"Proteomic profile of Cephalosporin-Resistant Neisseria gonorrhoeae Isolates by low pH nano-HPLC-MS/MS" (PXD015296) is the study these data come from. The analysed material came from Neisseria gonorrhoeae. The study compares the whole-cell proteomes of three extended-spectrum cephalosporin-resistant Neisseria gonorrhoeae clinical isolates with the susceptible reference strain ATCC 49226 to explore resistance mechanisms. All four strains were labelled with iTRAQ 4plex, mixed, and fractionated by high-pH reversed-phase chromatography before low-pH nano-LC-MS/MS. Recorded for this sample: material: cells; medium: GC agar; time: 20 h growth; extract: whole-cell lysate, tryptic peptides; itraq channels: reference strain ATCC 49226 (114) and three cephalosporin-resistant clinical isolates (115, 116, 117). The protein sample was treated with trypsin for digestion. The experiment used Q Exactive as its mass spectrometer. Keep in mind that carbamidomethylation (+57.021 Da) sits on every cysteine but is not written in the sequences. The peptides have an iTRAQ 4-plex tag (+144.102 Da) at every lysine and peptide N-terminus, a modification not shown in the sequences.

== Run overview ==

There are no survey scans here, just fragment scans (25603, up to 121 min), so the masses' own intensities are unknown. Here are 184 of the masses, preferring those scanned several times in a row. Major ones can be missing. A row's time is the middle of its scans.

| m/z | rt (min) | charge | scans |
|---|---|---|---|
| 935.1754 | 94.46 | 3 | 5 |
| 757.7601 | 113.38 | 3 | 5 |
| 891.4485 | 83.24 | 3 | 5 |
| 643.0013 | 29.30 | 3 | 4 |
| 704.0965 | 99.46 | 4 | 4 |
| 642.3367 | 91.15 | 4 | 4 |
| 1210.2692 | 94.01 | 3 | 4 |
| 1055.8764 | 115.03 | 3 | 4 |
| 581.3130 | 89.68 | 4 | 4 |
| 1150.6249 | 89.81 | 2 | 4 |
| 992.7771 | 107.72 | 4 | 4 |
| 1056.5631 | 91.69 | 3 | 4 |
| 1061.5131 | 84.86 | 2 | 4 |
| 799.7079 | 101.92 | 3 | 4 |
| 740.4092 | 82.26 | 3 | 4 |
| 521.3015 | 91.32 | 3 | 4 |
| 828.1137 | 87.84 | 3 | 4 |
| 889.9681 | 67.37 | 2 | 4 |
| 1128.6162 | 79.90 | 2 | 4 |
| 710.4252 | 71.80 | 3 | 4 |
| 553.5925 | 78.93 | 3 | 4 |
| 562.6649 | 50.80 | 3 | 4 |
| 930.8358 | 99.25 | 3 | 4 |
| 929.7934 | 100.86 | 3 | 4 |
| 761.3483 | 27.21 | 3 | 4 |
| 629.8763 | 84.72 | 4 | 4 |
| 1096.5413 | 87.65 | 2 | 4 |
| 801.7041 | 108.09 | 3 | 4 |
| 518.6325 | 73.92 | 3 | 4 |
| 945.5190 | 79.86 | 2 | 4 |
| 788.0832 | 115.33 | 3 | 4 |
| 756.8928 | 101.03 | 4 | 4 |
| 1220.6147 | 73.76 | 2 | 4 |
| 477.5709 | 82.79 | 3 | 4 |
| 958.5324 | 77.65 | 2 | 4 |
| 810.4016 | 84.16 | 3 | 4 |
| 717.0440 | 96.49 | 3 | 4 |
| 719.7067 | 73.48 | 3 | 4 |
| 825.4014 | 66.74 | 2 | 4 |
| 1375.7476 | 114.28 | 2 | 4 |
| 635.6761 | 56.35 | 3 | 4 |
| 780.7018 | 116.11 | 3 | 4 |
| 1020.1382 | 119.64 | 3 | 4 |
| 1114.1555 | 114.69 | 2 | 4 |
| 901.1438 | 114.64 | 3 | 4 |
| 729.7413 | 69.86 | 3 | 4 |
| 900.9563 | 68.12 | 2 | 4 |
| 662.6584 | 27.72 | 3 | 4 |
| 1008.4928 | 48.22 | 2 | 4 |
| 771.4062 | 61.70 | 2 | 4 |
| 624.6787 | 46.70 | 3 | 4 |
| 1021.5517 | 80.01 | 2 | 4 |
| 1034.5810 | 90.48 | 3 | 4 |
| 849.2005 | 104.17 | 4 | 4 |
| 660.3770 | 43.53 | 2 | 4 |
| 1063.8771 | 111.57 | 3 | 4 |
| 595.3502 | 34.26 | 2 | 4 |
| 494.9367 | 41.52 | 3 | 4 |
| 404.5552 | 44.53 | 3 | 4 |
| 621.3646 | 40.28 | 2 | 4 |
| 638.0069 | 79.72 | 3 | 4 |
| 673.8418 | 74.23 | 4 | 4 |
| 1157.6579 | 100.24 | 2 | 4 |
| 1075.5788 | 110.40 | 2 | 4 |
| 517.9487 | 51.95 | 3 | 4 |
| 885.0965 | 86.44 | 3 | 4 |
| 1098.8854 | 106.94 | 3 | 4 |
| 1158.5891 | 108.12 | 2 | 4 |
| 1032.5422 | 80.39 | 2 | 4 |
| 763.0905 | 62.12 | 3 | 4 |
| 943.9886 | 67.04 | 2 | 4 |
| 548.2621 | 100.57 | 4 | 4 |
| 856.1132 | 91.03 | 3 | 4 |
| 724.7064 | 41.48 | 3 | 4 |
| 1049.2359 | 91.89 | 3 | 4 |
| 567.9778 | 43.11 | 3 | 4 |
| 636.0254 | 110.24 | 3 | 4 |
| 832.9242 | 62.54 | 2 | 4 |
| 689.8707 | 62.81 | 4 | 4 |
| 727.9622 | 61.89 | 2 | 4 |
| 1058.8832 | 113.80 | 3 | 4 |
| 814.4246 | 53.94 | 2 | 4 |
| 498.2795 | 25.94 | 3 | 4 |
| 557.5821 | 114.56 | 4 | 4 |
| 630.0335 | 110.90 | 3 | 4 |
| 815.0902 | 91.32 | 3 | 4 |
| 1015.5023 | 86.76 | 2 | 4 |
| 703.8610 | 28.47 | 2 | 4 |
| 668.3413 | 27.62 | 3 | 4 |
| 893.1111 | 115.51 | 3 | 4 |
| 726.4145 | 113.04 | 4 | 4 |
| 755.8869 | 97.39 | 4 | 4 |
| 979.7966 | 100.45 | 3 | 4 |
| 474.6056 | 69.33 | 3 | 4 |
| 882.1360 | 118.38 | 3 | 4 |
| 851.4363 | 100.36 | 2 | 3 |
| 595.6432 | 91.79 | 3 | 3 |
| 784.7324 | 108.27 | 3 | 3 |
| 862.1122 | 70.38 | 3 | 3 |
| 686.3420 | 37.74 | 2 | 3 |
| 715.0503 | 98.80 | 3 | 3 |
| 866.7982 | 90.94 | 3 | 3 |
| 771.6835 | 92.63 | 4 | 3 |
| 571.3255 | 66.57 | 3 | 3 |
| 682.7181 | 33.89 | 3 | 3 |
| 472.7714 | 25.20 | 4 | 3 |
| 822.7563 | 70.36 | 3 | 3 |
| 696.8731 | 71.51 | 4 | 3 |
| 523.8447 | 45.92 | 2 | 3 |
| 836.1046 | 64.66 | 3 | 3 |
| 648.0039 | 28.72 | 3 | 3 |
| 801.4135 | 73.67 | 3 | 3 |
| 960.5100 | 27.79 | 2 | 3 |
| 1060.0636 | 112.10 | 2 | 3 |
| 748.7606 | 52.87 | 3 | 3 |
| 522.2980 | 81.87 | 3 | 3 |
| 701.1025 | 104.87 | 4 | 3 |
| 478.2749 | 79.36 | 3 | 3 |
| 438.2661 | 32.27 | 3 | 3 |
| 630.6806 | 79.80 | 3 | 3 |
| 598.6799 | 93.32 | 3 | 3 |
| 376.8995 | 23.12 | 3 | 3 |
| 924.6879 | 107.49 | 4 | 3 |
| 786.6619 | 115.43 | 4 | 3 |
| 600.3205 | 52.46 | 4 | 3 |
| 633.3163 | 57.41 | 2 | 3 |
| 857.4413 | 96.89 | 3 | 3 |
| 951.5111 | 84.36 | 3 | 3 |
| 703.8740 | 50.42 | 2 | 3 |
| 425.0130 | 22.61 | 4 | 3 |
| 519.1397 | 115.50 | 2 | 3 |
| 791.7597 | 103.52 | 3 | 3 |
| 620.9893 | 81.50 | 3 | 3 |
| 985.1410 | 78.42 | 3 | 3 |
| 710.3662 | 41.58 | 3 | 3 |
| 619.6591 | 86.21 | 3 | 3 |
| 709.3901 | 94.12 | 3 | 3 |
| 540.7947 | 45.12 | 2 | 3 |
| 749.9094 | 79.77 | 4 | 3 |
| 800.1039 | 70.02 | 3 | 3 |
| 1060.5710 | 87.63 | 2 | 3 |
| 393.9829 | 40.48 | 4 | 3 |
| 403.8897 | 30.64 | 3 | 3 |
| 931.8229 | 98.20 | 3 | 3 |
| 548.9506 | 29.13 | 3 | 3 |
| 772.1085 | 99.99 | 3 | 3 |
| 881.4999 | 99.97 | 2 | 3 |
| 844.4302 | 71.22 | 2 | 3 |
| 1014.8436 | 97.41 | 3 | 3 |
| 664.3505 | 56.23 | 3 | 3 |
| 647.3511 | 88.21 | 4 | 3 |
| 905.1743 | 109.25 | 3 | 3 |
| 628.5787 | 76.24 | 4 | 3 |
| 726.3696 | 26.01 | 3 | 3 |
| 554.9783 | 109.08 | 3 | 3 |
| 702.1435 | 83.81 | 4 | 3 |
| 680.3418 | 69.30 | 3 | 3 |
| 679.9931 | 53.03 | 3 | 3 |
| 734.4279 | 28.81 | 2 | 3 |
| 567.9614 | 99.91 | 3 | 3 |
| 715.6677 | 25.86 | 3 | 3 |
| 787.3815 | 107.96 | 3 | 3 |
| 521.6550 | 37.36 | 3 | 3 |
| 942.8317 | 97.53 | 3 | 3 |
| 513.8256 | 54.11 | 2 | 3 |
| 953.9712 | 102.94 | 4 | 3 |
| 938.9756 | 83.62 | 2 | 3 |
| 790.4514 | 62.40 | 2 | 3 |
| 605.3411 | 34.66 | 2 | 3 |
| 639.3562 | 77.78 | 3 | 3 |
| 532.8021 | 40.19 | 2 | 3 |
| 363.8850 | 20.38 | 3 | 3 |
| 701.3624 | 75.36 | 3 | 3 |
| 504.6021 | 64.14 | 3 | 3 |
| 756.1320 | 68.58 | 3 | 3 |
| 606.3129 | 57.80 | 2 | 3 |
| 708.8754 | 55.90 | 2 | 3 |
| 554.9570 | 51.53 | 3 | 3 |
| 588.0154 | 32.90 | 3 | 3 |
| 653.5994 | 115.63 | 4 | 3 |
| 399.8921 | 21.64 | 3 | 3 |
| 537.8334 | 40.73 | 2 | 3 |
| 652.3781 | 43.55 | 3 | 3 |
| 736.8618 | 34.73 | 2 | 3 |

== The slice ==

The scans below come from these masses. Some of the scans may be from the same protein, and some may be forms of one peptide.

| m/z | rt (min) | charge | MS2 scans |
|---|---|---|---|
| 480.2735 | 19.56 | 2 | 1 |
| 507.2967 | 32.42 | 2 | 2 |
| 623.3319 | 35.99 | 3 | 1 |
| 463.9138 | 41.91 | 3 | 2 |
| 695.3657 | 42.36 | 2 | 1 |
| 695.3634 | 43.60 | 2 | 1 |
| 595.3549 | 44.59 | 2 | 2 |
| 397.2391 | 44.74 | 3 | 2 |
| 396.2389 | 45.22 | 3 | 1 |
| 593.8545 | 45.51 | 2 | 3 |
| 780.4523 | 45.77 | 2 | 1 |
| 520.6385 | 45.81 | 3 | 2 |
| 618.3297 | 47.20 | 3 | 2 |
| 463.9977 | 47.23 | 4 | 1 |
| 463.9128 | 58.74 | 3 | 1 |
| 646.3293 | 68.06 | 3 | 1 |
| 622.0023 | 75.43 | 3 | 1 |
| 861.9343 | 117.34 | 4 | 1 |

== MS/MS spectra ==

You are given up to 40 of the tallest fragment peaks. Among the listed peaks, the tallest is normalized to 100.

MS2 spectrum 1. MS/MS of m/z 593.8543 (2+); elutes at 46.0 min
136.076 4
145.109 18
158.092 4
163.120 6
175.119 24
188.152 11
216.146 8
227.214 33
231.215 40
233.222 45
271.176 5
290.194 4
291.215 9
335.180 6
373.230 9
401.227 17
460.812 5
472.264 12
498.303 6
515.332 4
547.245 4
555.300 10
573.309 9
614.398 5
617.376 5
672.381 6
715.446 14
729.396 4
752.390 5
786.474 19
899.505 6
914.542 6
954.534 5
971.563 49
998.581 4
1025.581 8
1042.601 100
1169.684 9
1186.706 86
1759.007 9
Labelled peaks:
- precursor, 1186.706
- y9, 971.563
- y1, 175.119
- intact tag, 145.109
- b3, 401.227
- y6, 715.446
- b4, 472.264
- a1, 188.152
- b5-H2O, 555.300
- a3, 373.230
- b5, 573.309
- b1, 216.146
- b8, 899.505
- b6, 672.381
- y8, 914.542
- y4-NH3, 498.303
- y5, 614.398
- y9-NH3, 954.534
- y2-NH3, 271.176
- y4, 515.332
- y1-NH3, 158.092
Assignment: AGQATVNLLR
Conf.: 99%

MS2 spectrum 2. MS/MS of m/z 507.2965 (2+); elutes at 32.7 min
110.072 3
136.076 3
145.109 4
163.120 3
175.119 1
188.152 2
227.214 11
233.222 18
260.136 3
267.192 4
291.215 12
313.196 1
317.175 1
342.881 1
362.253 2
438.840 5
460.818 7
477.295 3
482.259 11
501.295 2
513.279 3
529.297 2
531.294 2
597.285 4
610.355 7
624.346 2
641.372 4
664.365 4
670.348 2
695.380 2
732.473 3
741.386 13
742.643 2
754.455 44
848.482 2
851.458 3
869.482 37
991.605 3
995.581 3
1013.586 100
Labelled peaks: -
Assignment: unknown

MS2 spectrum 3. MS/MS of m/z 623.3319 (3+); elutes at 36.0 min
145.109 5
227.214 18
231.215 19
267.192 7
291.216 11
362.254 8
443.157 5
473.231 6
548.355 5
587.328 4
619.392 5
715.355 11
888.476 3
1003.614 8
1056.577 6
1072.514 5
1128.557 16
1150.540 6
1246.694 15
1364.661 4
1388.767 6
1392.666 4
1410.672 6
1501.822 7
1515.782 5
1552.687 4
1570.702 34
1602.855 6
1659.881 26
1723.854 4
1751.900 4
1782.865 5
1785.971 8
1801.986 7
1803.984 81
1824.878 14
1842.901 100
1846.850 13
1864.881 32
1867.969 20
Labelled peaks:
- y1, 291.216
- y2, 362.254
- y8, 1003.614
- y13-CH4SO, 1501.822
- y14-CH4SO, 1602.855
- y4, 548.355
- intact tag, 145.109
- b9-CH4SO, 1072.514
- y5, 619.392
Assignment: GTSM(ox)VNDRDLASVAK
Conf.: 90%

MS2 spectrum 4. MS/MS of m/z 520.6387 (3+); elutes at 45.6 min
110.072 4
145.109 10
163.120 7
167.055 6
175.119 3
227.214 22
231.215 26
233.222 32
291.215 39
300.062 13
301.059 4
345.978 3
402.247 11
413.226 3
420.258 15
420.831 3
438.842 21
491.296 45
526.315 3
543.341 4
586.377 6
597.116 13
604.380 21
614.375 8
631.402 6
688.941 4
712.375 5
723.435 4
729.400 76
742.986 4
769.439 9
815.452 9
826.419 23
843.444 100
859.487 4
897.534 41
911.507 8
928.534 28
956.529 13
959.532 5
Labelled peaks:
- b6, 843.444
- b5, 729.400
- y3, 491.296
- y1, 291.215
- a7, 928.534
- b6-NH3, 826.419
- y4, 604.380
- y2, 420.258
- b7, 956.529
- y2-H2O, 402.247
- intact tag, 145.109
- a6, 815.452
- b4, 614.375
- a4, 586.377
- b5-NH3, 712.375
- b3, 543.341
- b2-NH3, 413.226
- b3-NH3, 526.315
Assignment: RELADNIIAEK
Conf.: 99%

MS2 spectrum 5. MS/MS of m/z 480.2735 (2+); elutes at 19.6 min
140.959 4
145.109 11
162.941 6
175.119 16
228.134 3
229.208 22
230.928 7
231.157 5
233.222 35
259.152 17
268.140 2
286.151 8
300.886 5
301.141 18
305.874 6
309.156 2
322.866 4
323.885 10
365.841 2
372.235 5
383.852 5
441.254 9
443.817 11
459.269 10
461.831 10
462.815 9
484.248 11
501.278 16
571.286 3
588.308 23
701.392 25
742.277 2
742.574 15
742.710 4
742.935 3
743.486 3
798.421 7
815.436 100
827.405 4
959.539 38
Labelled peaks:
- precursor, 959.539
- y6, 701.392
- y5, 588.308
- b1, 259.152
- y1, 175.119
- y4, 501.278
- y4-NH3, 484.248
- intact tag, 145.109
- b3, 459.269
- b3-H2O, 441.254
- y2-NH3, 286.151
- a1, 231.157
- b2, 372.235
- y5-NH3, 571.286
Assignment: NLSPTQR
Conf.: 98%

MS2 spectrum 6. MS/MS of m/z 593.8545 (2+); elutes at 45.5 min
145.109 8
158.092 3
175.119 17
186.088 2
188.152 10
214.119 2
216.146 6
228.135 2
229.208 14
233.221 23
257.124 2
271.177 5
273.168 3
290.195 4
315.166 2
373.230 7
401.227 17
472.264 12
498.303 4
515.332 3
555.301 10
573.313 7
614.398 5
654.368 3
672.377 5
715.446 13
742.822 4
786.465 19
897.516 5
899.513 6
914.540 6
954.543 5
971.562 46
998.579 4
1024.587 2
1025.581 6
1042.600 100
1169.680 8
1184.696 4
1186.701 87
Same precursor as scan 1. The peaks in common include that scan's b6, b8, y1, y4, y5, y6, y8 and y9.
Labelled peaks:
- precursor, 1186.701
- y9, 971.562
- b3, 401.227
- y1, 175.119
- y6, 715.446
- b4, 472.264
- b5-H2O, 555.301
- a1, 188.152
- intact tag, 145.109
- a3, 373.230
- b5, 573.313
- b1, 216.146
- y8, 914.540
- b8, 899.513
- b6, 672.377
- y8-NH3, 897.516
- y5, 614.398
- y2-NH3, 271.177
- y9-NH3, 954.543
- y4-NH3, 498.303
- b2, 273.168
- b6-H2O, 654.368
- y4, 515.332
- y1-NH3, 158.092
- internal-GQA, 257.124
- internal-NL, 228.135
- internal-VN, 214.119
- internal-TVN, 315.166
- internal-GQ, 186.088
Assignment: AGQATVNLLR
Conf.: 99%

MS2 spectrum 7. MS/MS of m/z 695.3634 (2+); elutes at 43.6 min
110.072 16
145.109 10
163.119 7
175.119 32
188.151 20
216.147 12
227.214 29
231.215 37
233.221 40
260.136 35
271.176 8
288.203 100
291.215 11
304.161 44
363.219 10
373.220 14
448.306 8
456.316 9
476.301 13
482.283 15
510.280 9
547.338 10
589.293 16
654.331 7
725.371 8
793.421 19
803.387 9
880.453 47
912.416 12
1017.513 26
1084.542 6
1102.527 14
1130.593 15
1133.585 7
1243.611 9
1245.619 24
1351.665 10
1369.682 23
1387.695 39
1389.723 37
Labelled peaks:
- y2, 288.203
- y8, 880.453
- precursor, 1389.723
- b1, 260.136
- y1, 175.119
- y9, 1017.513
- y7, 793.421
- imm(H), 110.072
- a3, 482.283
- y10, 1130.593
- b9, 1102.527
- b2, 373.220
- intact tag, 145.109
- b3, 510.280
- y2-NH3, 271.176
- b6, 725.371
- b5, 654.331
Assignment: DLHSGAYVDIR
Conf.: 99%

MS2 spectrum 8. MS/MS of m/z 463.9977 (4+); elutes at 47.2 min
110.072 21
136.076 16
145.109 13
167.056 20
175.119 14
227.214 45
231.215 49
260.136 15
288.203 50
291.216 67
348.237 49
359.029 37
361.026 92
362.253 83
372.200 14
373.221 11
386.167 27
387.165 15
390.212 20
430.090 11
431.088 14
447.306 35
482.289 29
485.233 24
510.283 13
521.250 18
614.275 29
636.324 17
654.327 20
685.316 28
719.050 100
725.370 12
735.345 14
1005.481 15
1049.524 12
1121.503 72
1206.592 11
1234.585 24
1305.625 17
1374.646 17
Labelled peaks:
- y2, 362.253
- b9, 1121.503
- y1, 291.216
- b10, 1234.585
- b3, 390.212
- b4, 521.250
- b11, 1305.625
- b12-H2O, 1374.646
- internal-N(deam)DR, 387.165
- b6, 735.345
- b3-H2O, 372.200
- intact tag, 145.109
- a10, 1206.592
Assignment: GTSMVN(deam)DRDLASVAK
Conf.: 98%

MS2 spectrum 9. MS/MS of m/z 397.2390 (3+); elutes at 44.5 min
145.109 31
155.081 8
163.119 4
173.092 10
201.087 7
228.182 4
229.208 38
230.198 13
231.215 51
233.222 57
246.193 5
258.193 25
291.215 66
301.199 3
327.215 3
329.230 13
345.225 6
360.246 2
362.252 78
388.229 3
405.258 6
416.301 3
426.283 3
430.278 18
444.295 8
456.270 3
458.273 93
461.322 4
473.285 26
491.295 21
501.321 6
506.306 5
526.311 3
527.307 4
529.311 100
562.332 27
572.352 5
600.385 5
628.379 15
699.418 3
Labelled peaks:
- b4, 529.311
- b3, 458.273
- y2, 362.252
- y1, 291.215
- intact tag, 145.109
- y4, 562.332
- y3-H2O, 473.285
- b1, 258.193
- y3, 491.295
- a3, 430.278
- b5, 628.379
- b2, 329.230
- a1, 230.198
- internal-AE-CO, 173.092
- internal-AE, 201.087
- y2-NH3, 345.225
- a5, 600.385
- b6, 699.418
Assignment: LAEAVAEAK
Conf.: 99%

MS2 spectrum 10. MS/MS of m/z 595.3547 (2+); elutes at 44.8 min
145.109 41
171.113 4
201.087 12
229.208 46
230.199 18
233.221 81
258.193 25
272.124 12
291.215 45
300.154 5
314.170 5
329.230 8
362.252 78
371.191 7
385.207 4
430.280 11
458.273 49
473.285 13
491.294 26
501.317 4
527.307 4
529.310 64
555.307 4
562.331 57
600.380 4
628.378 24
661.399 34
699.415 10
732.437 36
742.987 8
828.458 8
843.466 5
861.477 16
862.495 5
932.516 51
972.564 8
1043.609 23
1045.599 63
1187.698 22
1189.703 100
The same neutral mass as scan 9, in a different charge state and at about the same time. Shared peaks include that scan's b3, b4, b5, b6, y1, y2, y3 and y4.
Labelled peaks:
- precursor, 1189.703
- y2, 362.252
- b4, 529.310
- y4, 562.331
- y8, 932.516
- b3, 458.273
- y1, 291.215
- intact tag, 145.109
- y6, 732.437
- y5, 661.399
- y3, 491.294
- b1, 258.193
- b5, 628.378
- a1, 230.199
- y7, 861.477
- y3-H2O, 473.285
- internal-AEA, 272.124
- internal-AE, 201.087
- a3, 430.280
- b6, 699.415
- b2, 329.230
- b7, 828.458
- internal-AEAV, 371.191
- y7-H2O, 843.466
- internal-EAV, 300.154
- a4, 501.317
- internal-AV, 171.113
- a5, 600.380
Assignment: LAEAVAEAK
Conf.: 99%

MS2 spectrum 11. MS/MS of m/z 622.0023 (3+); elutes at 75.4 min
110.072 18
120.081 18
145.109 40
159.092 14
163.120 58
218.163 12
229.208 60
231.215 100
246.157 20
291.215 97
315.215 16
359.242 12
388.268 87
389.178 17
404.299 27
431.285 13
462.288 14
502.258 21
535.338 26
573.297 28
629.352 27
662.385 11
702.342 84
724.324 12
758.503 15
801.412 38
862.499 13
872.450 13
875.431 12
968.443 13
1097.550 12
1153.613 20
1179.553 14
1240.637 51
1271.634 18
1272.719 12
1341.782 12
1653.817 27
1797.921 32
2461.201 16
Labelled peaks:
- y1, 291.215
- y2, 388.268
- b5, 702.342
- intact tag, 145.109
- b6, 801.412
- b4, 573.297
- y3, 535.338
- b3, 502.258
- a1, 246.157
- imm(F), 120.081
- b2, 389.178
- b7, 872.450
Assignment: EDLAEVAQIESFPK
Conf.: 99%

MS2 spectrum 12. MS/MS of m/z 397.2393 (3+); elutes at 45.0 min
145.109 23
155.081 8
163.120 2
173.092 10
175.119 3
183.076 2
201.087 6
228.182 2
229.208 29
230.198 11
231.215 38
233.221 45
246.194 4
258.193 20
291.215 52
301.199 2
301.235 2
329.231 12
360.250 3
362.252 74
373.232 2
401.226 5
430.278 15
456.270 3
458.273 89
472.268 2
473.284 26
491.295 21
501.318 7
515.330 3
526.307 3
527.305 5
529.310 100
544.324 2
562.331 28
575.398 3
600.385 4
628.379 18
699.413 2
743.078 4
Same precursor as scan 9. Shared peaks include that scan's b3, b4, b5, b6, y1, y2, y3 and y4.
Labelled peaks:
- b4, 529.310
- b3, 458.273
- y2, 362.252
- y1, 291.215
- y4, 562.331
- y3-H2O, 473.284
- intact tag, 145.109
- y3, 491.295
- b1, 258.193
- b5, 628.379
- a3, 430.278
- b2, 329.231
- a1, 230.198
- internal-AE-CO, 173.092
- a4, 501.318
- internal-AE, 201.087
- a5, 600.385
- a2, 301.235
- y4-H2O, 544.324
- b6, 699.413
- internal-AE-H2O, 183.076
Assignment: LAEAVAEAK
Conf.: 99%

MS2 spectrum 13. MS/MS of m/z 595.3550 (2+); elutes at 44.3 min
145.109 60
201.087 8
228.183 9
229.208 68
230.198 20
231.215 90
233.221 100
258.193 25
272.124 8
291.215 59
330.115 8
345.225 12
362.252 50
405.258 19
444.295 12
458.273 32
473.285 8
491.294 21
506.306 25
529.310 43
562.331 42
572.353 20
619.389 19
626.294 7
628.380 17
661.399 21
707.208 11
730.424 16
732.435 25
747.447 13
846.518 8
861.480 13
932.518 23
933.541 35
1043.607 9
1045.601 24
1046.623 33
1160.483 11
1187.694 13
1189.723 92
The same neutral mass as scan 9, at another charge and at about the same time. Recurring here: that scan's b1, b3, b4, b5, y1, y2, y3 and y4.
Labelled peaks:
- intact tag, 145.109
- y1, 291.215
- y2, 362.252
- b4, 529.310
- y4, 562.331
- b3, 458.273
- y6, 732.435
- b1, 258.193
- y8, 932.518
- y5, 661.399
- y3, 491.294
- a1, 230.198
- b5, 628.380
- y7, 861.480
- y2-NH3, 345.225
- y3-H2O, 473.285
- internal-AEA, 272.124
Assignment: LAEAVAEAK
Conf.: 99%
Another precursor seems to contribute: LSVQLTNK [z=2] - y2 405.258, b3 444.295, y3 506.306, b4 572.353, y4 619.389, y5 747.447, y6 846.518

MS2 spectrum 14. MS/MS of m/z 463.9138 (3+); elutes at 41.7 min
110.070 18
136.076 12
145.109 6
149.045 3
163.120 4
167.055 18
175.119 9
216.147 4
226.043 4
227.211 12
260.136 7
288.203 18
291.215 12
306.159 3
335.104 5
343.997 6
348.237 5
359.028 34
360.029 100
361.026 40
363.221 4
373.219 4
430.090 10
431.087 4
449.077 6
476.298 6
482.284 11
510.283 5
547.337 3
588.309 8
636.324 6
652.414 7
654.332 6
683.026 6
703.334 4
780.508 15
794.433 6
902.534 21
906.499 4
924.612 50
The same neutral mass as scan 7, at another charge, but 2 min earlier. Shared peaks include that scan's b1, b2, b3, b5, y1 and y2.
Labelled peaks:
- y2, 288.203
- imm(H), 110.070
- imm(Y), 136.076
- a3, 482.284
- y1, 175.119
- b1, 260.136
- intact tag, 145.109
- b5, 654.332
- b5-H2O, 636.324
- b3, 510.283
- b2, 373.219
Assignment: DLHSGAYVDIR
Conf.: 99%

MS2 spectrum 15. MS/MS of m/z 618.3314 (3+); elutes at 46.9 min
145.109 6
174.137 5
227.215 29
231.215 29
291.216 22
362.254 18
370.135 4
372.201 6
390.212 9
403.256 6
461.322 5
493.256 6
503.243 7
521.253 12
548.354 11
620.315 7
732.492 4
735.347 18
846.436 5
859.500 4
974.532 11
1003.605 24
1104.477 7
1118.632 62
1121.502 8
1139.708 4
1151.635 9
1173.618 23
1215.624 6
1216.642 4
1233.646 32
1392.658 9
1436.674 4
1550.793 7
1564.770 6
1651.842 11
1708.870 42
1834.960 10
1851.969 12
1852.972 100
Same neutral mass as scan 8, in a different charge state and at about the same time. Shared peaks include scan 8's b3, b4, b6, b9, y1 and y2.
Labelled peaks:
- precursor, 1852.972
- y9, 1118.632
- y8, 1003.605
- y1, 291.216
- b6, 735.347
- y2, 362.254
- b4, 521.253
- y4, 548.354
- y14, 1651.842
- b3, 390.212
- b12, 1392.658
- b9, 1121.502
- y13, 1550.793
- b4-H2O, 503.243
- b9-NH3, 1104.477
- b3-H2O, 372.201
- intact tag, 145.109
- a4, 493.256
- a1, 174.137
- y3, 461.322
- y10-NH3, 1216.642
Assignment: GTSMVN(deam)DRDLASVAK
Conf.: 90%

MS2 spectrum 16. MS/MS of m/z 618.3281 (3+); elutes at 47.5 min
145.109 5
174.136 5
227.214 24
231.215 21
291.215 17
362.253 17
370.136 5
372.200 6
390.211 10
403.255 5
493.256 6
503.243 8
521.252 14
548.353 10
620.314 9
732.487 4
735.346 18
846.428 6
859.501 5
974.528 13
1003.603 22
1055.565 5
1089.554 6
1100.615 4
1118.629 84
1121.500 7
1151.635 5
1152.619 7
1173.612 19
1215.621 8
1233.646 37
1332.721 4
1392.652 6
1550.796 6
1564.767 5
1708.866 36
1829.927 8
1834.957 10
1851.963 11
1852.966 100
Same neutral mass as scan 8, at another charge and at about the same time. The peaks in common include scan 8's b3, b4, b6, b9, y1 and y2.
Labelled peaks:
- precursor, 1852.966
- y9, 1118.629
- y10, 1233.646
- y8, 1003.603
- b6, 735.346
- y2, 362.253
- y1, 291.215
- b4, 521.252
- b3, 390.211
- y4, 548.353
- b5, 620.314
- b4-H2O, 503.243
- b9, 1121.500
- a4, 493.256
- y13, 1550.796
- b12, 1392.652
- b3-H2O, 372.200
- a1, 174.136
- intact tag, 145.109
- y11, 1332.721
- y9-H2O, 1100.615
Assignment: GTSMVN(deam)DRDLASVAK
Conf.: 99%

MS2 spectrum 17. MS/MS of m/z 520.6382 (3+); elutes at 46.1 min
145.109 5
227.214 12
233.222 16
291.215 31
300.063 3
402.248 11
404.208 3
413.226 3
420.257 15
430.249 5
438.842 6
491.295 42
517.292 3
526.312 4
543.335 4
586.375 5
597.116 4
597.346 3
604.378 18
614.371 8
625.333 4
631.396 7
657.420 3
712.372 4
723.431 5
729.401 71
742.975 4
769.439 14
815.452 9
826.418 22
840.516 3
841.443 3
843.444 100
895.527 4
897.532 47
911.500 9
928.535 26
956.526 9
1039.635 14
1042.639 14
Same precursor as scan 4. Shared peaks include scan 4's b4, b5, b6, b7, y1, y2, y3 and y4.
Labelled peaks:
- b6, 843.444
- b5, 729.401
- y3, 491.295
- y1, 291.215
- a7, 928.535
- b6-NH3, 826.418
- y4, 604.378
- y2, 420.257
- y2-H2O, 402.248
- a6, 815.452
- b7, 956.526
- b4, 614.371
- b2, 430.249
- intact tag, 145.109
- a4, 586.375
- b5-NH3, 712.372
- b3, 543.335
- b3-NH3, 526.312
- b4-NH3, 597.346
- b2-NH3, 413.226
Assignment: RELADNIIAEK
Conf.: 99%

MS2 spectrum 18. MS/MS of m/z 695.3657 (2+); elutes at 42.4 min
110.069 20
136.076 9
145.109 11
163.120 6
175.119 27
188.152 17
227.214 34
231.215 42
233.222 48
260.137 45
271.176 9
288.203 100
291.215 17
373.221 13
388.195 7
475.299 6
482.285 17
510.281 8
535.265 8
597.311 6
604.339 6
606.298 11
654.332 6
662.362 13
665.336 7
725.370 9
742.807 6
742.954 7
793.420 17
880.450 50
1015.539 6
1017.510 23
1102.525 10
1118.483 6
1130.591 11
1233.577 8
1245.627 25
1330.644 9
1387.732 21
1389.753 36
The same neutral mass as scan 14, in a different charge state. Recurring here: scan 14's b1, b2, b3, b5, y1 and y2.
Labelled peaks:
- y2, 288.203
- y8, 880.450
- b1, 260.137
- y1, 175.119
- y9, 1017.510
- imm(H), 110.069
- y7, 793.420
- a3, 482.285
- b2, 373.221
- intact tag, 145.109
- y10, 1130.591
- b9, 1102.525
- b6, 725.370
- imm(Y), 136.076
- y2-NH3, 271.176
- b3, 510.281
- b5, 654.332
- b4, 597.311
Assignment: DLHSGAYVDIR
Conf.: 99%

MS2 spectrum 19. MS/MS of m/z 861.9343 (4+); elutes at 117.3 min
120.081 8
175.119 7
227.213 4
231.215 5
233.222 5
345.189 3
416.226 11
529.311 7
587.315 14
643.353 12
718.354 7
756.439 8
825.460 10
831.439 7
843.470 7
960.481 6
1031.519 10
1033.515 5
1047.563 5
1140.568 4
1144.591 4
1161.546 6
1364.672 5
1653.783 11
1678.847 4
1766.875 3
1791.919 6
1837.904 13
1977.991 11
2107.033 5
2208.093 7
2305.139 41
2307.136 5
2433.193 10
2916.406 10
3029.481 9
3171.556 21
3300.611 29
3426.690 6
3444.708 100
Labelled peaks: -
Assignment: no reliable match

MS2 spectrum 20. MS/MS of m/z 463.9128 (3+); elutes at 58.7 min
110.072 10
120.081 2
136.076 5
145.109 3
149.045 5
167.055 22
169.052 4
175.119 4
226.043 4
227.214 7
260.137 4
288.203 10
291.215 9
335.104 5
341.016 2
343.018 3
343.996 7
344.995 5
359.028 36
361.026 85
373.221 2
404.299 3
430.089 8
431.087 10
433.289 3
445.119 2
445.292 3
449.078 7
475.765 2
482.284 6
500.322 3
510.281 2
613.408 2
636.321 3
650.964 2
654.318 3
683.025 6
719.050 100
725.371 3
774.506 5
Same neutral mass as scan 18, in a different charge state, but 16 min later. Recurring here: that scan's b1, b2, b3, b6, y1 and y2.
Labelled peaks:
- y2, 288.203
- imm(H), 110.072
- a3, 482.284
- imm(Y), 136.076
- y1, 175.119
- b1, 260.137
- intact tag, 145.109
- b5-H2O, 636.321
- b6, 725.371
- b3, 510.281
- b2, 373.221
Assignment: DLHSGAYVDIR
Conf.: 90%

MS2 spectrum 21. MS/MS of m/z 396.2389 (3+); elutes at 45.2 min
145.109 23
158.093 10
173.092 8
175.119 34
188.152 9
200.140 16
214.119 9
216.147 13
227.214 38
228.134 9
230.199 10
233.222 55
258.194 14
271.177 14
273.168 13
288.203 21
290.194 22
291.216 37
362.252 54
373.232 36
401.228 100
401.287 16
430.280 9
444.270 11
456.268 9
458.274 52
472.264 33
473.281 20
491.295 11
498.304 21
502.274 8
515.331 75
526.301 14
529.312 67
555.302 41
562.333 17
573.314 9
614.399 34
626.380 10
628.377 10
The same neutral mass as scan 6, at another charge and at about the same time. Shared peaks include that scan's b1, b2, b3, b4, b5, y1, y4 and y5.
Labelled peaks:
- b3, 401.228
- y4, 515.331
- b5-H2O, 555.302
- a3, 373.232
- y5, 614.399
- y1, 175.119
- b4, 472.264
- intact tag, 145.109
- y4-NH3, 498.304
- y2, 288.203
- internal-NL-CO, 200.140
- y3, 401.287
- y2-NH3, 271.177
- b1, 216.147
- b2, 273.168
- a4, 444.270
- y1-NH3, 158.093
- internal-NL, 228.134
- internal-VN, 214.119
- a1, 188.152
- b5, 573.314
- internal-AT, 173.092
Assignment: AGQATVNLLR
Conf.: 99%

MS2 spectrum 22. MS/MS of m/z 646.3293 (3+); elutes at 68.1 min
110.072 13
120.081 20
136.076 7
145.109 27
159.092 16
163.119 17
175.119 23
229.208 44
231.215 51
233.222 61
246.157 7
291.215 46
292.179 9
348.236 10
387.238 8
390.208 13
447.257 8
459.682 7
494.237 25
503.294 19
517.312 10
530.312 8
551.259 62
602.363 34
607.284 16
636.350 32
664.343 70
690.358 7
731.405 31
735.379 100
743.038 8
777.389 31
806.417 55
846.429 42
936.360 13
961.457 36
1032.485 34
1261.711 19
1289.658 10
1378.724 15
Labelled peaks:
- b6, 735.379
- b5, 664.343
- b4, 551.259
- b7, 806.417
- y7, 846.429
- y8, 961.457
- y5, 602.363
- a5, 636.350
- y6, 731.405
- intact tag, 145.109
- b3, 494.237
- y1, 175.119
- imm(F), 120.081
- y4, 503.294
- y3, 390.208
- b1, 292.179
Assignment: FSDGIAAVADN(deam)EVITNR
Conf.: 99%

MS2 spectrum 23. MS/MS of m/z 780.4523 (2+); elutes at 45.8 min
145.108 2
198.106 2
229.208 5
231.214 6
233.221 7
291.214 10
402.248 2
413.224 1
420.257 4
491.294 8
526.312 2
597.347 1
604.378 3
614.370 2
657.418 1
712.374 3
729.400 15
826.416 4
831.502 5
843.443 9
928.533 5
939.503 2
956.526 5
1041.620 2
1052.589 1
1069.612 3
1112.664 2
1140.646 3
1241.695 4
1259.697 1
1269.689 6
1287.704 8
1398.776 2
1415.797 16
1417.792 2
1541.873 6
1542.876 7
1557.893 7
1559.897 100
The same neutral mass as scan 17, at another charge and at about the same time. Shared peaks include that scan's b4, b5, b6, b7, y1, y2, y3 and y4.
Labelled peaks:
- precursor, 1559.897
- b5, 729.400
- y1, 291.214
- b6, 843.443
- y3, 491.294
- b10, 1269.689
- a7, 928.533
- y6, 831.502
- b7, 956.526
- y2, 420.257
- b6-NH3, 826.416
- a10, 1241.695
- b8, 1069.612
- b5-NH3, 712.374
- y4, 604.378
- b9, 1140.646
- a8, 1041.620
- intact tag, 145.108
- y2-H2O, 402.248
- b3-NH3, 526.312
- b7-NH3, 939.503
- b4, 614.370
- b2-NH3, 413.224
- y10, 1259.697
- b4-NH3, 597.347
- b8-NH3, 1052.589
Assignment: RELADNIIAEK
Conf.: 99%

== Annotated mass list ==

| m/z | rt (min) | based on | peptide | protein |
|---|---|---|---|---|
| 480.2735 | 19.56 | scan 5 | NLSPTQR | Peptidylprolyl isomerase (A0AAX2TP55) |
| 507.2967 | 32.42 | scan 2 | not assigned | - |
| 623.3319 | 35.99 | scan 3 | GTSM(ox)VNDRDLASVAK | Multifunctional fusion protein (A0A378W1B6) |
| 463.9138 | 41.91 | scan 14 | DLHSGAYVDIR | Peptidylprolyl isomerase (A0AAX2TP55) |
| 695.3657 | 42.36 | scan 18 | DLHSGAYVDIR | Peptidylprolyl isomerase (A0AAX2TP55) |
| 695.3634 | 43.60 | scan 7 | DLHSGAYVDIR | Peptidylprolyl isomerase (A0AAX2TP55) |
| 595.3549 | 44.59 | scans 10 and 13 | LAEAVAEAK | Peptidylprolyl isomerase (A0AAX2TP55) |
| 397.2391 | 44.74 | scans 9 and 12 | LAEAVAEAK | Peptidylprolyl isomerase (A0AAX2TP55) |
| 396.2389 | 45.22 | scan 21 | AGQATVNLLR | Peptidylprolyl isomerase (A0AAX2TP55) |
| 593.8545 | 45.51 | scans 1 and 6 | AGQATVNLLR | Peptidylprolyl isomerase (A0AAX2TP55) |
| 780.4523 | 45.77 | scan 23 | RELADNIIAEK | Peptidylprolyl isomerase (A0AAX2TP55) |
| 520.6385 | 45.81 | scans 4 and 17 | RELADNIIAEK | Peptidylprolyl isomerase (A0AAX2TP55) |
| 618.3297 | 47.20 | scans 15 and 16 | GTSMVN(deam)DRDLASVAK | Multifunctional fusion protein (A0A378W1B6) |
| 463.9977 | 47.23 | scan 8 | GTSMVN(deam)DRDLASVAK | Multifunctional fusion protein (A0A378W1B6) |
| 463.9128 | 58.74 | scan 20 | DLHSGAYVDIR | Peptidylprolyl isomerase (A0AAX2TP55) |
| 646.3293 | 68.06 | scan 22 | FSDGIAAVADN(deam)EVITNR | Peptidylprolyl isomerase (A0AAX2TP55) |
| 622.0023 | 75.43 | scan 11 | EDLAEVAQIESFPK | Multifunctional fusion protein (A0A378W1B6) |
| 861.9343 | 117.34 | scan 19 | not assigned | - |

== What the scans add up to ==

- Scans 1, 4, 5, 6, 7, 9, 10, 12, 13, 14, 17, 18, 20, 21, 22 and 23: 6 peptides of Peptidylprolyl isomerase (E8M63_07590, A0AAX2TP55). These scans cover residues 55-71, 73-81, 137-154 and 313-333 of its 333 residues.
- Scans 3, 8, 11, 15 and 16: 2 peptides of Multifunctional fusion protein (thrS_1, A0A378W1B6). These scans cover residues 387-400 and 510-524 of its 529 residues.